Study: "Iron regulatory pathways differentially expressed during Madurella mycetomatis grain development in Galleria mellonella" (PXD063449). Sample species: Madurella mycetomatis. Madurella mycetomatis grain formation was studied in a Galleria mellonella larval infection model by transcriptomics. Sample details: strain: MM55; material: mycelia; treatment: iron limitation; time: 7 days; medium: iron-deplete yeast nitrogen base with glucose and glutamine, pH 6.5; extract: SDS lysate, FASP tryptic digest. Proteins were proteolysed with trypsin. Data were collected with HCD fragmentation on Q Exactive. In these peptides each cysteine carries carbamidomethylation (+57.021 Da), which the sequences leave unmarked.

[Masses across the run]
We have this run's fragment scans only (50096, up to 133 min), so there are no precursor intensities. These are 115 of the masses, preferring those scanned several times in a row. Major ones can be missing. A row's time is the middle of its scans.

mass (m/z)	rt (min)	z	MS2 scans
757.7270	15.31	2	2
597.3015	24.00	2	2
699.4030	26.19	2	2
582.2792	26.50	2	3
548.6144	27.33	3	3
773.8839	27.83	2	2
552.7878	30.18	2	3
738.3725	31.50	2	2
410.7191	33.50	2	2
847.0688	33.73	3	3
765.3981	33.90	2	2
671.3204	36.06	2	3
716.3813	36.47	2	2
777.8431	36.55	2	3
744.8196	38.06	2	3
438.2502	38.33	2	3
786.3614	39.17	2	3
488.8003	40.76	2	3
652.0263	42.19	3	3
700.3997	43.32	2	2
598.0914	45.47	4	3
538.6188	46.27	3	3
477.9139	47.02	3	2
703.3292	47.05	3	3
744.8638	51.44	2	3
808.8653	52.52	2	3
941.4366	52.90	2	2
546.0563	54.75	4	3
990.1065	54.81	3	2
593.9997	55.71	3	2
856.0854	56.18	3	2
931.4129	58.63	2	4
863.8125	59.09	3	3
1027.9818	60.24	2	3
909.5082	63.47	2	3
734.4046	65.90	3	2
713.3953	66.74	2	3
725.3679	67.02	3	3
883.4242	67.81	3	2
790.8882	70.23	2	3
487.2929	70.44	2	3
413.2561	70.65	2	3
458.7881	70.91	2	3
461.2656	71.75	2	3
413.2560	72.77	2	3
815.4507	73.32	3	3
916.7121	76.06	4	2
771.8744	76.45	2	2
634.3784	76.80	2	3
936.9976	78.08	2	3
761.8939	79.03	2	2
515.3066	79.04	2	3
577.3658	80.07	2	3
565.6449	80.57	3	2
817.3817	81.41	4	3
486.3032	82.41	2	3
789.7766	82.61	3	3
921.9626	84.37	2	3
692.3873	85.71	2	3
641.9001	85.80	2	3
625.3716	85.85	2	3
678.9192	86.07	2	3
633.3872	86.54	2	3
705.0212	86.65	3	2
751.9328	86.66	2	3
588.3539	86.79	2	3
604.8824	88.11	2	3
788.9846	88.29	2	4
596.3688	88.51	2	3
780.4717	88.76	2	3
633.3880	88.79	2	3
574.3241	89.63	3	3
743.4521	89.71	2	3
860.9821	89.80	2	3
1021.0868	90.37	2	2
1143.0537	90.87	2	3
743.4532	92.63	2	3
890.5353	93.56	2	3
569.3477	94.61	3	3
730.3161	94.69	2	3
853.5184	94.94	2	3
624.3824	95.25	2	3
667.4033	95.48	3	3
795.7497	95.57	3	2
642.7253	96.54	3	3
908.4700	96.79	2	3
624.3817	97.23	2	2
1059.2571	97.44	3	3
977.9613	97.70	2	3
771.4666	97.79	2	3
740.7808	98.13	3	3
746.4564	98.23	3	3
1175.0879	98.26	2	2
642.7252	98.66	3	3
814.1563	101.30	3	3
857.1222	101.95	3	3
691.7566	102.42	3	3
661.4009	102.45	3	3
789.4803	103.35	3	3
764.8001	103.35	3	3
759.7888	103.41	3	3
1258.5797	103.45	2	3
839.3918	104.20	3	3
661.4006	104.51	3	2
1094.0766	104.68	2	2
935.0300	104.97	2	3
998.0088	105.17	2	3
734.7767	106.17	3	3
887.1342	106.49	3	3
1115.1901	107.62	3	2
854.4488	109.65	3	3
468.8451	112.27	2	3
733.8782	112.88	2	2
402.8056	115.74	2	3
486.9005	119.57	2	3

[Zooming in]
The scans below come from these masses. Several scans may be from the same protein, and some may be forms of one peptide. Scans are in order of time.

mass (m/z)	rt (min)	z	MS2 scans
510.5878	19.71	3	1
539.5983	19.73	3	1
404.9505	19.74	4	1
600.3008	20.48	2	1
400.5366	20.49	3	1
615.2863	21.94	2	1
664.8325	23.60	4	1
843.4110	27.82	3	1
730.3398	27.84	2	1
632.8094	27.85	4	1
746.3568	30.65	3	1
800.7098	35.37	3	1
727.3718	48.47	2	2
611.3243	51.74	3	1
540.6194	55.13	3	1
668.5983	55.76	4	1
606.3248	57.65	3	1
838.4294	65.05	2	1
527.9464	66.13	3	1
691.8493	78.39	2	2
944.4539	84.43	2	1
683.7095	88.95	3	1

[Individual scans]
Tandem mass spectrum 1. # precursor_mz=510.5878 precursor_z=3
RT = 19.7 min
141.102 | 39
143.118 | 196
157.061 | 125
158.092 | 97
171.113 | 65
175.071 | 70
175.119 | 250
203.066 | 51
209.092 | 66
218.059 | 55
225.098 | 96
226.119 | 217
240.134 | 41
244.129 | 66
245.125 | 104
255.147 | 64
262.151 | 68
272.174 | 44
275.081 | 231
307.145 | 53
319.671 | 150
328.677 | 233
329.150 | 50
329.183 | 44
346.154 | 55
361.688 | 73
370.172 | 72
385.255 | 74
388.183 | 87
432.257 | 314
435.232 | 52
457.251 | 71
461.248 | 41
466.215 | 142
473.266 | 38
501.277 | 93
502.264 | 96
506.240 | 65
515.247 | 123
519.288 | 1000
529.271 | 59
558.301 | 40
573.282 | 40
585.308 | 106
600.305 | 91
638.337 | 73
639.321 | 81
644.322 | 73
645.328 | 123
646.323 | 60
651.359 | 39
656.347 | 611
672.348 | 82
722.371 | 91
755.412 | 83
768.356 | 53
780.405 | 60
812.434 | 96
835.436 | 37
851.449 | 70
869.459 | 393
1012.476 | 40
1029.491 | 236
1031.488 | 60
Putative IDs:
* SDKGLCGGVHSGLSR (99%)
From: ATP synthase subunit gamma (MMYC01_200549, A0A175WGP4)
Annotated peaks: int GL-CO 143.118 | y(1)-NH3 158.092 | int GL 171.113 | a(2) 175.071 | y(1) 175.119 | b(2) 203.066 | int CG 218.059 | int HS 225.098 | int DK 244.129 | y(2)-NH3 245.125 | y(2) 262.151 | int CGG 275.081 | y(6)-H2O(2+) 319.671 | y(6)(2+) 328.677 | b(4)-H2O 370.172 | b(4) 388.183 | y(4) 432.257 | y(9)(2+) 435.232 | y(5)-NH3 502.264 | b(10)(2+) 506.240 | y(10)(2+) 515.247 | y(5) 519.288 | y(12)(2+) 600.305 | y(6)-H2O 638.337 | y(6)-NH3 639.321 | y(6) 656.347 | y(7) 755.412 | y(8) 812.434 | y(9)-H2O 851.449 | y(9) 869.459 | y(10) 1029.491

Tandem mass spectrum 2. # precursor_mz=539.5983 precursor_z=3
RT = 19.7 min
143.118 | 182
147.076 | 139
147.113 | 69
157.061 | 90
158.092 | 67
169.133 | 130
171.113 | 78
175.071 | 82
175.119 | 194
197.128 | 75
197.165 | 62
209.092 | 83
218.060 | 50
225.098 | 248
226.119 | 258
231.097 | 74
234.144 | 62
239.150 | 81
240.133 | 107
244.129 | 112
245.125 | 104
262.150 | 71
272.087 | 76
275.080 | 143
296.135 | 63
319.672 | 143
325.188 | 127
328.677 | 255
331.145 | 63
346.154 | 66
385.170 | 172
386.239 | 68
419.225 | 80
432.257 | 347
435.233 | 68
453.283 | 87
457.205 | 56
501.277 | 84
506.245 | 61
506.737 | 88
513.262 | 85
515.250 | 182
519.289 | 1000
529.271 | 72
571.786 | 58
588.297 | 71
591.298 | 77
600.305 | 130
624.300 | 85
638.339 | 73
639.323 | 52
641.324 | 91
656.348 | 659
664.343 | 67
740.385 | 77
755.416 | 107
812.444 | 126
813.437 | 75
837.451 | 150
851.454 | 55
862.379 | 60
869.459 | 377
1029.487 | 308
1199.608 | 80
Against scan 1, this peptide measures about 87.03 Da heavier. The peaks in common include scan 1's y(6)(2+), y(7), y(8), y(9), y(9)(2+), y(10), y(10)(2+) and y(12)(2+).
Putative IDs:
* SSDKGLCGGVHSGLSR (99%)
From: ATP synthase subunit gamma (MMYC01_200549, A0A175WGP4)
Annotated peaks: int GL-CO 143.118 | a(2) 147.076 | b(2)-H2O 157.061 | y(1)-NH3 158.092 | int GL 171.113 | b(2) 175.071 | y(1) 175.119 | int CG 218.060 | int HS 225.098 | int DK 244.129 | y(2)-NH3 245.125 | y(2) 262.150 | b(3)-H2O 272.087 | int CGG 275.080 | y(6)-H2O(2+) 319.672 | y(6)(2+) 328.677 | int GLC 331.145 | y(4) 432.257 | y(9)(2+) 435.233 | b(5)-H2O 457.205 | y(5)-H2O 501.277 | y(10)-H2O(2+) 506.245 | y(10)-NH3(2+) 506.737 | y(10)(2+) 515.250 | y(5) 519.289 | y(11)(2+) 571.786 | b(6) 588.297 | y(12)-H2O(2+) 591.298 | y(12)(2+) 600.305 | y(6)-H2O 638.339 | y(6)-NH3 639.323 | y(6) 656.348 | y(13)(2+) 664.343 | y(7) 755.416 | y(8) 812.444 | y(9)-H2O 851.454 | b(9) 862.379 | y(9) 869.459 | y(10) 1029.487 | y(12) 1199.608

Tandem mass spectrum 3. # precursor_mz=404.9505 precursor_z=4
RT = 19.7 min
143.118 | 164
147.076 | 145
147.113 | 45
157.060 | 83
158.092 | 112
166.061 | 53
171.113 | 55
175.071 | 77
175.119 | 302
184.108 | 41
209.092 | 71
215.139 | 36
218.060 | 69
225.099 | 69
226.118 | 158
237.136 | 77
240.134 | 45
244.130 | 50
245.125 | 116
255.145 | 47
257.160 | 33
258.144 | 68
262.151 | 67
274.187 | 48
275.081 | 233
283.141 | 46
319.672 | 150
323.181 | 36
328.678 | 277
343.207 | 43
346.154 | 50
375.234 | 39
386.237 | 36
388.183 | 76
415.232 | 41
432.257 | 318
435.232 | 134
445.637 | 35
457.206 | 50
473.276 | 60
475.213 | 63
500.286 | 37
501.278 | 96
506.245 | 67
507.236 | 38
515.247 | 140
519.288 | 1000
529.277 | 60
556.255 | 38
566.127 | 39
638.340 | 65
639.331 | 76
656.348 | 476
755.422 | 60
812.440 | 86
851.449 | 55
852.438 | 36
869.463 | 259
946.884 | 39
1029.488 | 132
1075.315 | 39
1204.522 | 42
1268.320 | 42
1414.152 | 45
Same neutral mass as scan 2, in a different charge state and at about the same time. Shared peaks include scan 2's y(6), y(6)(2+), y(7), y(8), y(9), y(9)(2+), y(10) and y(10)(2+).
Putative IDs:
* SSDKGLCGGVHSGLSR (99%)
From: ATP synthase subunit gamma (MMYC01_200549, A0A175WGP4)
Annotated peaks: int GL-CO 143.118 | a(2) 147.076 | b(2)-H2O 157.060 | y(1)-NH3 158.092 | int GL 171.113 | b(2) 175.071 | y(1) 175.119 | int CG 218.060 | int HS 225.099 | int VH 237.136 | int SGL-H2O 240.134 | int DK 244.130 | y(2)-NH3 245.125 | int SGL 258.144 | y(2) 262.151 | int CGG 275.081 | y(6)-H2O(2+) 319.672 | y(6)(2+) 328.678 | y(3) 375.234 | int SDKG 388.183 | y(4)-NH3 415.232 | y(4) 432.257 | y(9)(2+) 435.232 | b(5)-H2O 457.206 | b(5) 475.213 | y(5)-H2O 501.278 | y(10)-H2O(2+) 506.245 | y(10)(2+) 515.247 | y(5) 519.288 | y(6)-H2O 638.340 | y(6) 656.348 | y(7) 755.422 | y(8) 812.440 | y(9)-H2O 851.449 | y(9)-NH3 852.438 | y(9) 869.463 | y(10) 1029.488

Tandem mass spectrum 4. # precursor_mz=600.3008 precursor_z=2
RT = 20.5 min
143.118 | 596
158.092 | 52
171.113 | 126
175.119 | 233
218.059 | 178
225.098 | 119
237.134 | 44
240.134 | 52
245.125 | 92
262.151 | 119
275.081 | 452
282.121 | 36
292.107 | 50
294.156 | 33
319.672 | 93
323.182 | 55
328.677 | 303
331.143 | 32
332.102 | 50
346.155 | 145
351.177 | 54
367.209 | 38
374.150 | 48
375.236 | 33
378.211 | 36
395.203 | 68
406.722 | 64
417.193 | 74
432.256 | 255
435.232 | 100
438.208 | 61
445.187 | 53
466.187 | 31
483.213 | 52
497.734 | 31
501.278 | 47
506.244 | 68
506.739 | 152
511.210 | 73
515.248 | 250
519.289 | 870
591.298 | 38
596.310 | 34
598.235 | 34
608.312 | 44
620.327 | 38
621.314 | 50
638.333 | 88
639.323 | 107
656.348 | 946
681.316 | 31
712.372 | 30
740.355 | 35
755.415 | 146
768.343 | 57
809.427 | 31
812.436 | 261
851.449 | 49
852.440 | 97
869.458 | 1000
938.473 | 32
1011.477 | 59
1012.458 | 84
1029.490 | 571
Against scan 1, this peptide measures about 330.15 Da lighter. The peaks in common include that scan's y(6), y(6)(2+), y(7), y(8), y(9), y(9)(2+), y(10) and y(10)(2+).
Putative IDs:
* GLCGGVHSGLSR (99%)
From: ATP synthase subunit gamma (MMYC01_200549, A0A175WGP4)
Annotated peaks: a(2) 143.118 | y(1)-NH3 158.092 | b(2) 171.113 | y(1) 175.119 | int CG 218.059 | int HS 225.098 | int VH 237.134 | y(2)-NH3 245.125 | y(2) 262.151 | int CGG 275.081 | int HSG 282.121 | int GVH 294.156 | y(6)-H2O(2+) 319.672 | y(6)(2+) 328.677 | b(3) 331.143 | int GGVH 351.177 | int CGGV 374.150 | y(3) 375.236 | y(7)(2+) 378.211 | int HSGL 395.203 | y(8)(2+) 406.722 | a(5) 417.193 | y(4) 432.256 | y(9)(2+) 435.232 | b(5) 445.187 | y(5)-H2O 501.278 | y(10)-H2O(2+) 506.244 | y(10)-NH3(2+) 506.739 | y(10)(2+) 515.248 | y(5) 519.289 | prec-H2O(2+) 591.298 | y(6)-H2O 638.333 | y(6)-NH3 639.323 | y(6) 656.348 | b(7) 681.316 | a(8) 740.355 | y(7) 755.415 | b(8) 768.343 | y(8) 812.436 | y(9)-H2O 851.449 | y(9)-NH3 852.440 | y(9) 869.458 | y(10)-H2O 1011.477 | y(10)-NH3 1012.458 | y(10) 1029.490

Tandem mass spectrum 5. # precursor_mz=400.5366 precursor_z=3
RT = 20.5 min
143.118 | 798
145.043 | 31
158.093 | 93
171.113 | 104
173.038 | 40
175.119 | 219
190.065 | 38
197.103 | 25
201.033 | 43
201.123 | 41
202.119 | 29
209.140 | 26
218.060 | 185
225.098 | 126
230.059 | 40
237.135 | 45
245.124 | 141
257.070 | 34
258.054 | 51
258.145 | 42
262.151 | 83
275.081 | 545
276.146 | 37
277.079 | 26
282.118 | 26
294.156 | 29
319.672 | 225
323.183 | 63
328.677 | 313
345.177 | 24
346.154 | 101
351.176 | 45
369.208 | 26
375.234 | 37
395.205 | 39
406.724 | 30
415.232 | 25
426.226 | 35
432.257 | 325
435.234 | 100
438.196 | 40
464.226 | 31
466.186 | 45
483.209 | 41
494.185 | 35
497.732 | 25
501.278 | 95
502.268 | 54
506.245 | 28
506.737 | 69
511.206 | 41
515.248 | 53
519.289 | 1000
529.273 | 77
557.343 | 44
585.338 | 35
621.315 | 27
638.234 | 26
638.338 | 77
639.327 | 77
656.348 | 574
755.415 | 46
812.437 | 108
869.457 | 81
The same neutral mass as scan 4, in a different charge state and at about the same time. Shared peaks include that scan's y(6), y(6)(2+), y(7), y(8), y(8)(2+), y(9), y(9)(2+) and y(10)(2+).
Putative IDs:
* GLCGGVHSGLSR (99%)
From: ATP synthase subunit gamma (MMYC01_200549, A0A175WGP4)
Annotated peaks: a(2) 143.118 | y(1)-NH3 158.093 | b(2) 171.113 | y(1) 175.119 | int CG-CO 190.065 | int HS-CO 197.103 | int LS 201.123 | int VH-CO 209.140 | int CG 218.060 | int HS 225.098 | int VH 237.135 | y(2)-NH3 245.124 | int SGL 258.145 | y(2) 262.151 | int CGG 275.081 | int HSG 282.118 | int GVH 294.156 | y(6)-H2O(2+) 319.672 | y(6)(2+) 328.677 | int SGLS 345.177 | int GGVH 351.176 | y(7)-H2O(2+) 369.208 | y(3) 375.234 | int HSGL 395.205 | y(8)(2+) 406.724 | y(4)-NH3 415.232 | y(9)-H2O(2+) 426.226 | y(4) 432.257 | y(9)(2+) 435.234 | y(5)-H2O 501.278 | y(10)-H2O(2+) 506.245 | y(10)-NH3(2+) 506.737 | y(10)(2+) 515.248 | y(5) 519.289 | y(6)-H2O 638.338 | y(6)-NH3 639.327 | y(6) 656.348 | y(7) 755.415 | y(8) 812.437 | y(9) 869.457

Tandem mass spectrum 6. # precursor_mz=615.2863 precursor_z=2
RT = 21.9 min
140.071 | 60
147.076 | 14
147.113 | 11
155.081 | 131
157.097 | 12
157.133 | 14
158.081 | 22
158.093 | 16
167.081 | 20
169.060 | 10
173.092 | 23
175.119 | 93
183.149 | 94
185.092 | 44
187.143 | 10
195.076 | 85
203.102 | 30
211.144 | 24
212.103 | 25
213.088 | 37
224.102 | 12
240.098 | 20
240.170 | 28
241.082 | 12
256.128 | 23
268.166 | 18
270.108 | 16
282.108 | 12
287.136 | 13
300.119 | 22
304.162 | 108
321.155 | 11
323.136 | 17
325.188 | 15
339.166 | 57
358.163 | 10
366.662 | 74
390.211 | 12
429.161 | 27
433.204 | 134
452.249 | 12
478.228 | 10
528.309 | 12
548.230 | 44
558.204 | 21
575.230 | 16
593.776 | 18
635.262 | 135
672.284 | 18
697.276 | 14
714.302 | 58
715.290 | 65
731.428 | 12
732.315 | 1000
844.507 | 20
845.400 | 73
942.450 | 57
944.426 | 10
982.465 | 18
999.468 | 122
Putative IDs:
* ETGPLPSDEER (99%)
From: Transcription initiation factor TFIID subunit 14 (MMYC01_207484, A0A175VZ03)
Annotated peaks: int GP 155.081 | int PS-CO 157.097 | y(1)-NH3 158.093 | int PS-H2O 167.081 | y(1) 175.119 | int PL-CO 183.149 | int PS 185.092 | a(2) 203.102 | int PL 211.144 | b(2)-H2O 213.088 | int TGP 256.128 | int GPL 268.166 | b(3)-H2O 270.108 | int PSD-H2O 282.108 | y(2)-NH3 287.136 | int PSD 300.119 | y(2) 304.162 | y(6)(2+) 366.662 | int PSDE 429.161 | y(3) 433.204 | y(4) 548.230 | int PSDEE 558.204 | y(5) 635.262 | y(6)-H2O 714.302 | y(6)-NH3 715.290 | y(6) 732.315 | y(7) 845.400 | y(8) 942.450 | y(9) 999.468

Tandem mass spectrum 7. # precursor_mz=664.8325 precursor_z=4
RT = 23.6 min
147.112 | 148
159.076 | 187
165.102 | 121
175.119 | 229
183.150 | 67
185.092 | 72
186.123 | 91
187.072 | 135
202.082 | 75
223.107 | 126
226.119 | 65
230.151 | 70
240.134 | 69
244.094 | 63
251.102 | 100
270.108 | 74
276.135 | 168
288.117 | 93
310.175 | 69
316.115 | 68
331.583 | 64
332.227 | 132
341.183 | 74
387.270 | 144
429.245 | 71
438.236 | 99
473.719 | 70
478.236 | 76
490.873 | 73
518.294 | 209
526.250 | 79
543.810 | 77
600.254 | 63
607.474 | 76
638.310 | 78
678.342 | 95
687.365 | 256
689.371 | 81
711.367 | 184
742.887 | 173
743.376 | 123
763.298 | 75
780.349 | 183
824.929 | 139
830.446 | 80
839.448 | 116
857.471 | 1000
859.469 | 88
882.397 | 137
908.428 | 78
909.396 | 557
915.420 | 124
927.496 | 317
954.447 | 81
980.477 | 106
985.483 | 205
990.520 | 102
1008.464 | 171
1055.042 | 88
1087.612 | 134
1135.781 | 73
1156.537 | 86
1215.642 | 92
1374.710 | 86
Putative IDs:
* KYGETSNEVFQSAETKPLEGEGKK (90%)
From: ATP synthase subunit gamma (MMYC01_200549, A0A175WGP4)
Annotated peaks: y(1) 147.112 | int GEG 244.094 | int GET-H2O 270.108 | int GET 288.117 | int EGE 316.115 | y(3) 332.227 | y(8)(2+) 429.245 | b(4) 478.236 | y(5) 518.294 | int PLEGE 526.250 | y(10)(2+) 543.810 | y(13)(2+) 687.365 | y(14)-NH3(2+) 742.887 | b(7) 780.349 | y(15)(2+) 824.929 | y(8)-H2O 839.448 | y(8) 857.471 | b(8) 909.396 | b(9) 1008.464 | y(11) 1215.642

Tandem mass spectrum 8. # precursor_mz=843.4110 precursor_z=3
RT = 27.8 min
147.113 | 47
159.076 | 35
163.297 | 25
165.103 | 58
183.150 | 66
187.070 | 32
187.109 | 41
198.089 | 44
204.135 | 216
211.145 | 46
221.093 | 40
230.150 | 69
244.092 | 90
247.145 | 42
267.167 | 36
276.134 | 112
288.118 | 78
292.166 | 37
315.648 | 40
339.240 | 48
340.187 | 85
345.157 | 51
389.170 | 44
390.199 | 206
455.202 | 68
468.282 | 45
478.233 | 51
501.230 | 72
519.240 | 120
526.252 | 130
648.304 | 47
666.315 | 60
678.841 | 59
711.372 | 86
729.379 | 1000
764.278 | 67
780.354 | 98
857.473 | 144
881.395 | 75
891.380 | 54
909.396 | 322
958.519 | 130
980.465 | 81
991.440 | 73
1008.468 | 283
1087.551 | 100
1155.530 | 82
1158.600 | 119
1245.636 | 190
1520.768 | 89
Compared with scan 7, this peptide measures about 128.09 Da lighter. Shared peaks include scan 7's b(4), b(7), b(8), b(9) and y(1). Shifted by that mass: that scan's y(3) to 204.135 (y(2) here), y(5) to 390.199 (y(4) here), y(8) to 729.379 (y(7) here), y(11) to 1087.551 (y(10) here).
Putative IDs:
* KYGETSNEVFQSAETKPLEGEGK (99%)
From: ATP synthase subunit gamma (MMYC01_200549, A0A175WGP4)
Annotated peaks: y(1) 147.113 | int SA 159.076 | int PL-CO 183.150 | int GE 187.070 | y(2)-NH3 187.109 | y(2) 204.135 | int PL 211.145 | int YG 221.093 | int TK 230.150 | int NE 244.092 | int VF 247.145 | int FQ 276.134 | int GET 288.118 | b(2) 292.166 | int KPL 339.240 | int PLE 340.187 | int SAET 389.170 | y(4) 390.199 | b(8)(2+) 455.202 | int KPLE 468.282 | b(4) 478.233 | y(5)-H2O 501.230 | y(5) 519.240 | int PLEGE 526.252 | b(6)-H2O 648.304 | b(6) 666.315 | y(13)-NH3(2+) 678.841 | y(7)-H2O 711.372 | y(7) 729.379 | b(7) 780.354 | y(8) 857.473 | b(8)-H2O 891.380 | b(8) 909.396 | y(9) 958.519 | a(9) 980.465 | b(9)-NH3 991.440 | b(9) 1008.468 | y(10) 1087.551 | b(10) 1155.530 | y(11) 1158.600 | y(12) 1245.636 | y(14) 1520.768

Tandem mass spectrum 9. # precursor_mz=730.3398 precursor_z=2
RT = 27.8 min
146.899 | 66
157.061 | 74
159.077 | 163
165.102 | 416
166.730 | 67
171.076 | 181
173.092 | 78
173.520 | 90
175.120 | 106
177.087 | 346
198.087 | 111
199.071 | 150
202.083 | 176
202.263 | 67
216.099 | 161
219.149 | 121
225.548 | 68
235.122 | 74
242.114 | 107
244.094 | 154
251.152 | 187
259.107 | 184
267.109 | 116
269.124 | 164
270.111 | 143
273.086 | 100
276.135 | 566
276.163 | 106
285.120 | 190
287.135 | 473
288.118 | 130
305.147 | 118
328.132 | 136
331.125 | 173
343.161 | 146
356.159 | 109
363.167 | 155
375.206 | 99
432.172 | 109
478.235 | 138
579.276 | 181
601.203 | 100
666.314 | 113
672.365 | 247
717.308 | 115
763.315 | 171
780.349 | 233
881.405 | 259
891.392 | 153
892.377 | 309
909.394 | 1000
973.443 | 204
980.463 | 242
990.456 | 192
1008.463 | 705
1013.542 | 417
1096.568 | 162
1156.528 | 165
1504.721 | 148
Compared with scan 8, this peptide measures about 1068.55 Da lighter. Recurring here: scan 8's b(4), b(6), b(7), b(8) and b(9). Moved by the same mass: scan 8's y(12) to 177.087 (y(2) here).
Putative IDs:
* KYGETSNEVFQSA (99%)
From: ATP synthase subunit gamma (MMYC01_200549, A0A175WGP4)
Annotated peaks: y(2)-H2O 159.077 | y(2) 177.087 | int QS-H2O 198.087 | int SN 202.083 | int QS 216.099 | int NE 244.094 | int FQ 276.135 | y(3)-H2O 287.135 | y(3)-NH3 288.118 | y(3) 305.147 | int SNE 331.125 | int NEV 343.161 | int FQS 363.167 | int VFQ 375.206 | int ETSN 432.172 | b(4) 478.235 | b(5) 579.276 | b(6) 666.314 | b(7)-NH3 763.315 | b(7) 780.349 | y(8) 881.405 | b(8)-H2O 891.392 | b(8)-NH3 892.377 | b(8) 909.394 | a(9) 980.463 | b(9)-H2O 990.456 | b(9) 1008.463

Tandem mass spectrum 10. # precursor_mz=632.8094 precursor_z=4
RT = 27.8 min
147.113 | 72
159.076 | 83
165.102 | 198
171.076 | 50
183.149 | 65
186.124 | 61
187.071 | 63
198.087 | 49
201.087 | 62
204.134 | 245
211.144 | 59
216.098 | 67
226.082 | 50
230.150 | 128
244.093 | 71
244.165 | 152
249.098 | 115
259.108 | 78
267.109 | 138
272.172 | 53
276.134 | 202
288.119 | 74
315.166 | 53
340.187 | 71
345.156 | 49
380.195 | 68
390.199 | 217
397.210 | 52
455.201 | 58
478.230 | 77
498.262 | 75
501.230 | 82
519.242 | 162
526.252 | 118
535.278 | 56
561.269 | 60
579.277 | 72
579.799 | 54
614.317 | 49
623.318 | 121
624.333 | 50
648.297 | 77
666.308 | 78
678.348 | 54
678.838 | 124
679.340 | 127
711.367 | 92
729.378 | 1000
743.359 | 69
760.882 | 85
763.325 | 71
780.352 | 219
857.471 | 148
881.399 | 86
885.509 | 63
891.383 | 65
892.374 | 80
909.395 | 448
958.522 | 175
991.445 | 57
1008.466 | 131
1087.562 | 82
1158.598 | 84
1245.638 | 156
The same neutral mass as scan 8, at another charge and at about the same time. The peaks in common include scan 8's y(4), y(5), y(7), y(8), y(9), y(10), y(11) and y(12).
Putative IDs:
* KYGETSNEVFQSAETKPLEGEGK (99%)
From: ATP synthase subunit gamma (MMYC01_200549, A0A175WGP4)
Annotated peaks: y(1) 147.113 | int SA 159.076 | int PL-CO 183.149 | y(2)-H2O 186.124 | int GE 187.071 | int QS-H2O 198.087 | int AE 201.087 | y(2) 204.134 | int PL 211.144 | int QS 216.098 | int NE-H2O 226.082 | int TK 230.150 | int NE 244.093 | int FQ 276.134 | int GET 288.119 | y(3)-H2O 315.166 | int PLE 340.187 | y(4) 390.199 | int PLEG 397.210 | b(8)(2+) 455.201 | b(4) 478.230 | y(5)-H2O 501.230 | y(5) 519.242 | int PLEGE 526.252 | y(10)-H2O(2+) 535.278 | b(5)-H2O 561.269 | b(5) 579.277 | y(11)(2+) 579.799 | y(6)-H2O 614.317 | y(12)(2+) 623.318 | b(6)-H2O 648.297 | b(6) 666.308 | y(13)-H2O(2+) 678.348 | y(13)-NH3(2+) 678.838 | y(13)-NH3(2+) M+1 679.340 | y(7)-H2O 711.367 | y(7) 729.378 | y(14)(2+) 760.882 | b(7)-NH3 763.325 | b(7) 780.352 | y(8) 857.471 | a(8) 881.399 | b(8)-H2O 891.383 | b(8)-NH3 892.374 | b(8) 909.395 | y(9) 958.522 | b(9)-NH3 991.445 | b(9) 1008.466 | y(10) 1087.562 | y(11) 1158.598 | y(12) 1245.638

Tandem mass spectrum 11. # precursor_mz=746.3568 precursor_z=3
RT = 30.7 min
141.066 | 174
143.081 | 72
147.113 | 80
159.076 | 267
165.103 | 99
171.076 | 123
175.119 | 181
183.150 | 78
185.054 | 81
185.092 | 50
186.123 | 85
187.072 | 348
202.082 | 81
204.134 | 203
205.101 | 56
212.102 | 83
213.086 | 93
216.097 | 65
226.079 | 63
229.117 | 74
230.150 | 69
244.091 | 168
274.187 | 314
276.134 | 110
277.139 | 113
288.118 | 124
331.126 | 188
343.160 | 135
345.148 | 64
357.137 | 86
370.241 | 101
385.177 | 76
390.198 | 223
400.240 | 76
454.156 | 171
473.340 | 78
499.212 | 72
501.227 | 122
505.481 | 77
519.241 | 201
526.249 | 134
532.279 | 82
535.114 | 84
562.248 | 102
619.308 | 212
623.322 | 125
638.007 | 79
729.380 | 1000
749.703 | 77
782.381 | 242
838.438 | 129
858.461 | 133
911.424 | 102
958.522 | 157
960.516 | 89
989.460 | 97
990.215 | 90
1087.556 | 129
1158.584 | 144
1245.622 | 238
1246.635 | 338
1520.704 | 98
Against scan 10, this peptide measures about 291.16 Da lighter. Shared peaks include that scan's y(4), y(5), y(7), y(9), y(10), y(11), y(12) and y(12)(2+). Shifted by that mass: scan 10's b(4) to 187.072 (b(2) here), b(5) to 288.118 (b(3) here).
Putative IDs:
* GETSNEVFQSAETKPLEGEGK (99%)
From: ATP synthase subunit gamma (MMYC01_200549, A0A175WGP4)
Annotated peaks: y(1) 147.113 | a(2) 159.076 | y(2)-H2O 186.123 | b(2) 187.072 | y(2) 204.134 | int GEG 244.091 | b(3) 288.118 | int SNE 331.126 | int NEV 343.160 | b(4)-H2O 357.137 | y(4) 390.198 | y(5)-H2O 501.227 | y(5) 519.241 | int PLEGE 526.249 | y(12)(2+) 623.322 | y(7) 729.380 | y(9) 958.522 | y(10) 1087.556 | y(11) 1158.584 | y(12) 1245.622 | y(12) M+1 1246.635

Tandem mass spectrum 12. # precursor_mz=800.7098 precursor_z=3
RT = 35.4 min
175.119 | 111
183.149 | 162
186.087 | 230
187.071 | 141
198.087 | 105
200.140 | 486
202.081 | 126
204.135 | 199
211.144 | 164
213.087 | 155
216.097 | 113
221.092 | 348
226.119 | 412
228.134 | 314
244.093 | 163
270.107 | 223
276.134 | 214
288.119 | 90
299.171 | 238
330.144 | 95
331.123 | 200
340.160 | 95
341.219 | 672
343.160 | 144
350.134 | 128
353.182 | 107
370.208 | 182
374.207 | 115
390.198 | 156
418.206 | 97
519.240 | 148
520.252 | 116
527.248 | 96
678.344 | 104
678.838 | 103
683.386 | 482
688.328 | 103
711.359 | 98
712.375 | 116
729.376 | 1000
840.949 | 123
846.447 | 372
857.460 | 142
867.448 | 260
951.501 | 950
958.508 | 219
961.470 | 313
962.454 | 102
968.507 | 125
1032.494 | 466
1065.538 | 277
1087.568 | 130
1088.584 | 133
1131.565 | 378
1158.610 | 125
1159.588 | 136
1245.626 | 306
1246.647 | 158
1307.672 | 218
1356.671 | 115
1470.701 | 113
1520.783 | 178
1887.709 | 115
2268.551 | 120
Relative to scan 10, this peptide measures about 128.10 Da lighter. The peaks in common include that scan's y(4), y(5), y(7), y(8), y(9), y(10), y(11) and y(12). Shifted by that mass: scan 10's b(4) to 350.134 (b(3) here).
Putative IDs:
* YGETSNEVFQSAETKPLEGEGK (99%)
From: ATP synthase subunit gamma (MMYC01_200549, A0A175WGP4)
Annotated peaks: y(2) 204.135 | b(2) 221.092 | int GEG 244.093 | int GET-H2O 270.107 | int GET 288.119 | int SNE 331.123 | int NEV 343.160 | b(3) 350.134 | y(4) 390.198 | y(5) 519.240 | y(13)-H2O(2+) 678.344 | y(13)-NH3(2+) 678.838 | y(7)-H2O 711.359 | y(7) 729.376 | y(8) 857.460 | y(9) 958.508 | y(10) 1087.568 | y(11) 1158.610 | y(12) 1245.626 | y(13)-NH3 1356.671 | y(14) 1520.783

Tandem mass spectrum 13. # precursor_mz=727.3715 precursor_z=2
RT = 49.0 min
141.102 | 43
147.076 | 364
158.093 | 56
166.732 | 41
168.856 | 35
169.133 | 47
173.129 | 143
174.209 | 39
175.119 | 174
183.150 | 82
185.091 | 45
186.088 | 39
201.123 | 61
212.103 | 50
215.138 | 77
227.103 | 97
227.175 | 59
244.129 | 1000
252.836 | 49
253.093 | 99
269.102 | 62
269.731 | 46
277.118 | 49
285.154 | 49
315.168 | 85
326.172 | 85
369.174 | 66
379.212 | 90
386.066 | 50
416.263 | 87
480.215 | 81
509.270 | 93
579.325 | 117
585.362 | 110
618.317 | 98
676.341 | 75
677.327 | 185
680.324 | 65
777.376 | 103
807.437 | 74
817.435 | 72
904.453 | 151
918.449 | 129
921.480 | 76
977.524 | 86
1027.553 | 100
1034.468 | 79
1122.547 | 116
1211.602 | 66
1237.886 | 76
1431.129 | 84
Putative IDs:
* QTIVHDLNFAAPQ (90%)
From: Transcription initiation factor TFIID subunit 14 (MMYC01_207484, A0A175VZ03)
Annotated peaks: y(1) 147.076 | b(2)-H2O 212.103 | int TI 215.138 | y(2)-NH3 227.103 | y(2) 244.129 | int HD 253.093 | y(3) 315.168 | b(3)-NH3 326.172 | y(4)-NH3 369.174 | b(5) 579.325 | b(6)-H2O 676.341 | b(6)-NH3 677.327 | b(7) 807.437 | b(8)-NH3 904.453 | b(8) 921.480

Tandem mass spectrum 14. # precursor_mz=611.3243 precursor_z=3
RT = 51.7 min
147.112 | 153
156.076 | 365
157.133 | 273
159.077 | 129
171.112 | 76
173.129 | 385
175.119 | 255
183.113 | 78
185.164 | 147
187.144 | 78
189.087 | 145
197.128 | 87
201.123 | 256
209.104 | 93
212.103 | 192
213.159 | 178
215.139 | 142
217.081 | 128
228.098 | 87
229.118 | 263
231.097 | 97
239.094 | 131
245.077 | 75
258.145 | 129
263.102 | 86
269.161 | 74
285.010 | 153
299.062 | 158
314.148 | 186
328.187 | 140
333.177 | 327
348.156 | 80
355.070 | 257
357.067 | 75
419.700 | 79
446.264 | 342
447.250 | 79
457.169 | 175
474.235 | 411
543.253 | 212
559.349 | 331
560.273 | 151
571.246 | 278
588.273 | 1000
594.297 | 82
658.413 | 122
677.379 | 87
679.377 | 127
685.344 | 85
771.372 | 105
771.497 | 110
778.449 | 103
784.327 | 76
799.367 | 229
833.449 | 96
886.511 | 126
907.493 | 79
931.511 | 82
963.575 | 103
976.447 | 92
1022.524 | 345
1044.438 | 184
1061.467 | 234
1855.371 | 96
Putative IDs:
* RSTENPNFDLVILGEK (99%)
From: ATP synthase subunit gamma (MMYC01_200549, A0A175WGP4)
Annotated peaks: y(1) 147.112 | y(2)-H2O 258.145 | int DLV 328.187 | y(3) 333.177 | y(4) 446.264 | b(4) 474.235 | y(5) 559.349 | b(5)-NH3 571.246 | b(5) 588.273 | y(6) 658.413 | b(12)-NH3(2+) 685.344 | a(7) 771.372 | y(7) 771.497 | b(7) 799.367 | y(8) 886.511 | b(9)-NH3 1044.438 | b(9) 1061.467

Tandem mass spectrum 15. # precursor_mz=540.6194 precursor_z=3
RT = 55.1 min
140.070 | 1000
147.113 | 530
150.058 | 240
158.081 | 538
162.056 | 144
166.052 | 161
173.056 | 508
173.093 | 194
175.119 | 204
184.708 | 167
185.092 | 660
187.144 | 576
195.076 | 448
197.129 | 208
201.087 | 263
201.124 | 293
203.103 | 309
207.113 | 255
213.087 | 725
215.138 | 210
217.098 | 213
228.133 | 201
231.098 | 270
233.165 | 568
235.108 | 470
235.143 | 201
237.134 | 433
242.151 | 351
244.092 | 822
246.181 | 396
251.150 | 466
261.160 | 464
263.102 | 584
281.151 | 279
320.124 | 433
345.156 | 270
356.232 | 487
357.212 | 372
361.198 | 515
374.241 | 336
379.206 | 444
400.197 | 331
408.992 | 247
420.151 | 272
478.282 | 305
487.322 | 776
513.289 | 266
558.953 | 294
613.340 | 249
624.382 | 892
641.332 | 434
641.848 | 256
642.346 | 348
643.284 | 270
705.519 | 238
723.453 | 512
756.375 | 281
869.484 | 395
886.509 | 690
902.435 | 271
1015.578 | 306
Putative IDs:
* ETIFDGAYVHLQVK (99%)
From: Phosphatidylglycerol/phosphatidylinositol transfer protein (MMYC01_208010, A0A175VV36)
Annotated peaks: y(1) 147.113 | a(2) 203.103 | b(2)-H2O 213.087 | b(2) 231.098 | int DGA 244.092 | y(2) 246.181 | int FDG 320.124 | y(3)-H2O 356.232 | y(3)-NH3 357.212 | y(3) 374.241 | int HLQ 379.206 | int YVH 400.197 | y(4) 487.322 | y(5) 624.382 | y(6) 723.453 | y(7)-NH3 869.484 | y(7) 886.509

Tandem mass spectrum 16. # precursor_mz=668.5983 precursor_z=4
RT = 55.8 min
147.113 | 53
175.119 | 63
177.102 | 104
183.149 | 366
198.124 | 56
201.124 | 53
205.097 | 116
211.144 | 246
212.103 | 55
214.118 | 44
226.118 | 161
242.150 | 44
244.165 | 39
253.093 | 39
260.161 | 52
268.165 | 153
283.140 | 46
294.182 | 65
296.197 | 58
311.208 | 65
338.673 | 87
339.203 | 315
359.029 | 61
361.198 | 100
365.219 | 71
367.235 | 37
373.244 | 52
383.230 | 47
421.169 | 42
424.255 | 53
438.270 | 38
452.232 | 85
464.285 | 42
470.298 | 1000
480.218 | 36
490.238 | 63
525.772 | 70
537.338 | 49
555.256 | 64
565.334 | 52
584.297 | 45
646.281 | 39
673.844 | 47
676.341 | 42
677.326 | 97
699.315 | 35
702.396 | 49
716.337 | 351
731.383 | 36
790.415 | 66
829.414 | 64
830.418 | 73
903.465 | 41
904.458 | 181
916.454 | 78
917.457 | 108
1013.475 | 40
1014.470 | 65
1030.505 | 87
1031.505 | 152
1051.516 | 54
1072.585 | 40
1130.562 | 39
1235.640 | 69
Putative IDs:
* QTIVHDLNFAAPQYEQIHTVAFK at M+1 (90%)
From: Transcription initiation factor TFIID subunit 14 (MMYC01_207484, A0A175VZ03)
Annotated peaks: y(1) 147.113 | b(2)-H2O 212.103 | y(2) 294.182 | b(6)-H2O(2+) 338.673 | y(3) 365.219 | int QYE 421.169 | b(4)-H2O 424.255 | b(8)-H2O(2+) 452.232 | y(4) 464.285 | int HDLN 480.218 | b(9)-H2O(2+) 525.772 | y(5) 565.334 | int PQYEQ 646.281 | y(11)-NH3(2+) 673.844 | b(6)-H2O 676.341 | b(6)-NH3 677.326 | y(6) 702.396 | b(7)-NH3 790.415 | b(8)-H2O 903.465 | b(8)-NH3 904.458 | b(9)-NH3 1051.516 | y(9) 1072.585 | y(10) 1235.640

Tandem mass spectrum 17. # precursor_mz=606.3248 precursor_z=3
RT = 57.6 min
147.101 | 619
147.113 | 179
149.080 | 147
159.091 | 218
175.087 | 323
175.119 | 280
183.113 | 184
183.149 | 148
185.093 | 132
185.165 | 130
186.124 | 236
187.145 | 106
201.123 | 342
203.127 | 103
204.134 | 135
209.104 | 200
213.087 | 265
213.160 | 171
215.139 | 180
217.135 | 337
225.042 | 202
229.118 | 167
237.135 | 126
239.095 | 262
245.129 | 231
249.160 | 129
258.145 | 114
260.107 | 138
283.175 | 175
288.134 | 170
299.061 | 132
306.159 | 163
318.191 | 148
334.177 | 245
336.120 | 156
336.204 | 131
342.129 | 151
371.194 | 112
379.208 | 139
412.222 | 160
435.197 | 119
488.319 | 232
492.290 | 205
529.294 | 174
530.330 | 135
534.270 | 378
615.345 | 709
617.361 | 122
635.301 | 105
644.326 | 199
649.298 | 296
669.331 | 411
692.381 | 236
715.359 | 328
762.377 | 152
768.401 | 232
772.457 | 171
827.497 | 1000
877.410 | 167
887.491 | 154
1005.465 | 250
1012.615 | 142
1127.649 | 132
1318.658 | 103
Putative IDs: unknown

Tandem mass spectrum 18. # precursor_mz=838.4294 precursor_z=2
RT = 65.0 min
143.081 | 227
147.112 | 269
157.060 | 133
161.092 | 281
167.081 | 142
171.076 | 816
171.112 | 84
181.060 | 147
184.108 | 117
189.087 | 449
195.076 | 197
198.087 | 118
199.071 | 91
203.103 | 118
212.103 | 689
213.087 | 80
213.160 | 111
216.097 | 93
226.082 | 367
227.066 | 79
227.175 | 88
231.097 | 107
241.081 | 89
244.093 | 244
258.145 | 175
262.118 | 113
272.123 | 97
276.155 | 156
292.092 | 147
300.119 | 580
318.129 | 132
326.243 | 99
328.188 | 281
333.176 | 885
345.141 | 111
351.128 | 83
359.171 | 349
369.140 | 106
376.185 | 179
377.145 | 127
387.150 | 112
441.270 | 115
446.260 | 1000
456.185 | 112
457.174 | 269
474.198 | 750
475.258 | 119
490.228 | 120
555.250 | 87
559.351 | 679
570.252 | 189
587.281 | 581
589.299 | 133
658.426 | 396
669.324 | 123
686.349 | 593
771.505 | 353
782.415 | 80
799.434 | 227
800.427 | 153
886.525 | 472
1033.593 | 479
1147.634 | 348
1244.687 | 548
Compared with scan 14, the neutral mass is about 156.11 Da lighter. The peaks in common include scan 14's y(1), y(3), y(4) and y(8). Shifted by that mass: scan 14's b(4) to 318.129 (b(3) here).
Putative IDs:
* STENPNFDLVILGEK (99%)
From: ATP synthase subunit gamma (MMYC01_200549, A0A175WGP4)
Annotated peaks: y(1) 147.112 | a(2) 161.092 | b(2)-H2O 171.076 | int LG 171.112 | int NP-CO 184.108 | b(2) 189.087 | int TE-CO 203.103 | int NP 212.103 | int TE-H2O 213.087 | int LV 213.160 | int EN-CO 216.097 | int EN-H2O 226.082 | int IL 227.175 | int TE 231.097 | int EN 244.093 | y(2)-H2O 258.145 | int NF 262.118 | y(2) 276.155 | b(3)-H2O 300.119 | b(3) 318.129 | int LVI 326.243 | int DLV 328.188 | y(3) 333.176 | int TEN 345.141 | int PNF 359.171 | int FDL 376.185 | int NFD 377.145 | int DLVI 441.270 | y(4) 446.260 | int PNFD 474.198 | int NFDL 490.228 | int PNFDL 587.281 | int PNFDLV 686.349 | y(8) 886.525 | y(9) 1033.593 | y(10) 1147.634 | y(11) 1244.687

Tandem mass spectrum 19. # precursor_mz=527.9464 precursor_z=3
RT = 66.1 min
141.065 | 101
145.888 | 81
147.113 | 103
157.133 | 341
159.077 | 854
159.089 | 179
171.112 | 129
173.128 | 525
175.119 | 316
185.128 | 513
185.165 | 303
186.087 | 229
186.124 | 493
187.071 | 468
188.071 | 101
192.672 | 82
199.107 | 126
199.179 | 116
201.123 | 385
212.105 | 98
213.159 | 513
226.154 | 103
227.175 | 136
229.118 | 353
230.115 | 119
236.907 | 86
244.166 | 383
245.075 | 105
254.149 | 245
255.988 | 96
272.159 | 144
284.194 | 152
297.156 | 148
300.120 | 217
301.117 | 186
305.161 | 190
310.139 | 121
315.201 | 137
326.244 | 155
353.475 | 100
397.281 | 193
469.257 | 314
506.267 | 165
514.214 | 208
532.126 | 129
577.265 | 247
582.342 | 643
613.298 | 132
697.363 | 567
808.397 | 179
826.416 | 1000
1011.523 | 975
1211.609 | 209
Putative IDs:
* DALASLGKEDLFFR (99%)
From: Uncharacterized protein (MMYC01_201332, A0A175WF27)
Annotated peaks: int AL-CO 157.133 | a(2) 159.077 | int LG 171.112 | int SL-CO 173.128 | y(1) 175.119 | int AL 185.128 | int GK 186.124 | b(2) 187.071 | int SL 201.123 | int DL 229.118 | int ED 245.075 | a(3) 272.159 | y(2)-NH3 305.161 | y(3) 469.257 | y(8)(2+) 506.267 | y(4) 582.342 | y(5) 697.363 | y(6)-H2O 808.397 | y(6) 826.416 | y(8) 1011.523

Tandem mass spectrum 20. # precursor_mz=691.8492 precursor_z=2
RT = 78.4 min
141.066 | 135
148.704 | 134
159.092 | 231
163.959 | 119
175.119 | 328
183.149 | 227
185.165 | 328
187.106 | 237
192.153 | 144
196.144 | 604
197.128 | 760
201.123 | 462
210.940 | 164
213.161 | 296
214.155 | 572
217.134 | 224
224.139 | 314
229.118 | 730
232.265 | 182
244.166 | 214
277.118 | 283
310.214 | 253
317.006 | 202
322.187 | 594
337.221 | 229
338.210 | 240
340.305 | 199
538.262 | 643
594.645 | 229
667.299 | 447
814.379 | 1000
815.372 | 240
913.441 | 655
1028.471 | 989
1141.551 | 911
Putative IDs:
* QLLDVFESEFR (99%)
From: Pseudouridine synthase (MMYC01_201896, A0A175WC77)
Annotated peaks: y(1) 175.119 | int LD-CO 201.123 | a(2) 214.155 | b(2)-H2O 224.139 | int LD 229.118 | int FE 277.118 | y(2) 322.187 | b(3)-H2O 337.221 | b(3)-NH3 338.210 | y(4) 538.262 | y(5) 667.299 | y(6) 814.379 | y(7) 913.441 | y(8) 1028.471 | y(9) 1141.551

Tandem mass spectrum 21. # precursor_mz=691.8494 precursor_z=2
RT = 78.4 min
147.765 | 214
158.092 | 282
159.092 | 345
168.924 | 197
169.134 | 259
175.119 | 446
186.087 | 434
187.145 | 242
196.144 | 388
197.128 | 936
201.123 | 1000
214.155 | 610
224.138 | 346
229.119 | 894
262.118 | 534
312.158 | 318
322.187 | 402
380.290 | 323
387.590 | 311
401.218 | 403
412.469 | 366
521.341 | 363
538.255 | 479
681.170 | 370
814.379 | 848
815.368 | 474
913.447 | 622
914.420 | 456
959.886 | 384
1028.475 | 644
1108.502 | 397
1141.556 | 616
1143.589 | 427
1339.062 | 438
The same precursor as scan 20 and at about the same time. Shared peaks include scan 20's y(1), y(2), y(4), y(6), y(7), y(8) and y(9).
Putative IDs:
* QLLDVFESEFR (99%)
From: Pseudouridine synthase (MMYC01_201896, A0A175WC77)
Annotated peaks: y(1)-NH3 158.092 | y(1) 175.119 | a(2) 214.155 | b(2)-H2O 224.138 | y(2) 322.187 | y(4) 538.255 | y(6) 814.379 | y(7) 913.447 | y(8) 1028.475 | y(9) 1141.556

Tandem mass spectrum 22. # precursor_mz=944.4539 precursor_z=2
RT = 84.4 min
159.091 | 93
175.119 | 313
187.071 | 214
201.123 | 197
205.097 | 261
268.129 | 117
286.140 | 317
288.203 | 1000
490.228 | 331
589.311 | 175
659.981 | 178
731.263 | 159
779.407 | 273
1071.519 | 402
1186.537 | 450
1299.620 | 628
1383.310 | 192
Putative IDs:
* VGFGEVLDYEATFGDLR (90%)
From: Tafazzin family protein (MMYC01_209051, A0A175VQY6)
Annotated peaks: y(1) 175.119 | int GE 187.071 | int GF 205.097 | int GEV-H2O 268.129 | int GEV 286.140 | y(2) 288.203 | b(5) 490.228 | y(5)-H2O 589.311 | y(7) 779.407 | y(9) 1071.519 | y(10) 1186.537 | y(11) 1299.620

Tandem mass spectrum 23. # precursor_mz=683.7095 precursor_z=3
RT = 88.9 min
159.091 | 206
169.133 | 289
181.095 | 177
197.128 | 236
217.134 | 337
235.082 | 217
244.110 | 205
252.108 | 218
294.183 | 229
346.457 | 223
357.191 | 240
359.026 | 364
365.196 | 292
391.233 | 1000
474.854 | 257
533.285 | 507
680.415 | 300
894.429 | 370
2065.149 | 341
Putative IDs:
* NHISVLDDPVVWGLLPFK (90%)
From: Tafazzin family protein (MMYC01_209051, A0A175VQY6)
Annotated peaks: Imm-W 159.091 | int PV-CO 169.133 | int PV 197.128 | b(2)-NH3 235.082 | b(2) 252.108 | y(2) 294.183 | int WGL 357.191 | b(3) 365.196 | y(3) 391.233 | b(5)-H2O 533.285 | b(8) 894.429

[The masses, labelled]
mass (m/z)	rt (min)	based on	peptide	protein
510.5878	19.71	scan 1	SDKGLCGGVHSGLSR	ATP synthase subunit gamma (A0A175WGP4)
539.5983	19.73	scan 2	SSDKGLCGGVHSGLSR	ATP synthase subunit gamma (A0A175WGP4)
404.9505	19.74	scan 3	SSDKGLCGGVHSGLSR	ATP synthase subunit gamma (A0A175WGP4)
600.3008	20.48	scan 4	GLCGGVHSGLSR	ATP synthase subunit gamma (A0A175WGP4)
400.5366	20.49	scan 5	GLCGGVHSGLSR	ATP synthase subunit gamma (A0A175WGP4)
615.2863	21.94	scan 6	ETGPLPSDEER	Transcription initiation factor TFIID subunit 14 (A0A175VZ03)
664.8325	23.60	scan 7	KYGETSNEVFQSAETKPLEGEGKK	ATP synthase subunit gamma (A0A175WGP4)
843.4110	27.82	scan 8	KYGETSNEVFQSAETKPLEGEGK	ATP synthase subunit gamma (A0A175WGP4)
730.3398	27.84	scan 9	KYGETSNEVFQSA	ATP synthase subunit gamma (A0A175WGP4)
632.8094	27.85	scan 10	KYGETSNEVFQSAETKPLEGEGK	ATP synthase subunit gamma (A0A175WGP4)
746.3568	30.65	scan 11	GETSNEVFQSAETKPLEGEGK	ATP synthase subunit gamma (A0A175WGP4)
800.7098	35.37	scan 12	YGETSNEVFQSAETKPLEGEGK	ATP synthase subunit gamma (A0A175WGP4)
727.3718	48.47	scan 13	QTIVHDLNFAAPQ	Transcription initiation factor TFIID subunit 14 (A0A175VZ03)
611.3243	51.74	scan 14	RSTENPNFDLVILGEK	ATP synthase subunit gamma (A0A175WGP4)
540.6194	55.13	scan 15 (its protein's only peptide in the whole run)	ETIFDGAYVHLQVK	Phosphatidylglycerol/phosphatidylinositol transfer protein (A0A175VV36) (rests on one peptide)
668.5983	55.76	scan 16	QTIVHDLNFAAPQYEQIHTVAFK at M+1	Transcription initiation factor TFIID subunit 14 (A0A175VZ03)
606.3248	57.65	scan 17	not assigned	-
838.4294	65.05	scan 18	STENPNFDLVILGEK	ATP synthase subunit gamma (A0A175WGP4)
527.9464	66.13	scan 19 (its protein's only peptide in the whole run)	DALASLGKEDLFFR	Uncharacterized protein (A0A175WF27) (rests on one peptide)
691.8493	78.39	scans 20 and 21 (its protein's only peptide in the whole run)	QLLDVFESEFR	Pseudouridine synthase (A0A175WC77) (rests on one peptide)
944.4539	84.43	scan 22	VGFGEVLDYEATFGDLR	Tafazzin family protein (A0A175VQY6)
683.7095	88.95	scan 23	NHISVLDDPVVWGLLPFK	Tafazzin family protein (A0A175VQY6)

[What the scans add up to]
- Scans 1, 2, 3, 4, 5, 7, 8, 9, 10, 11, 12, 14 and 18: 10 peptides of ATP synthase subunit gamma (MMYC01_200549, A0A175WGP4). These scans cover residues 71-94, 101-116 and 121-136 of its 299 residues.
- Scans 6, 13 and 16: 3 peptides of Transcription initiation factor TFIID subunit 14 (MMYC01_207484, A0A175VZ03). These scans cover residues 145-167 and 179-189 of its 280 residues.
- Scans 22 and 23: 2 peptides of Tafazzin family protein (MMYC01_209051, A0A175VQY6). These scans cover residues 70-87 and 254-270 of its 425 residues.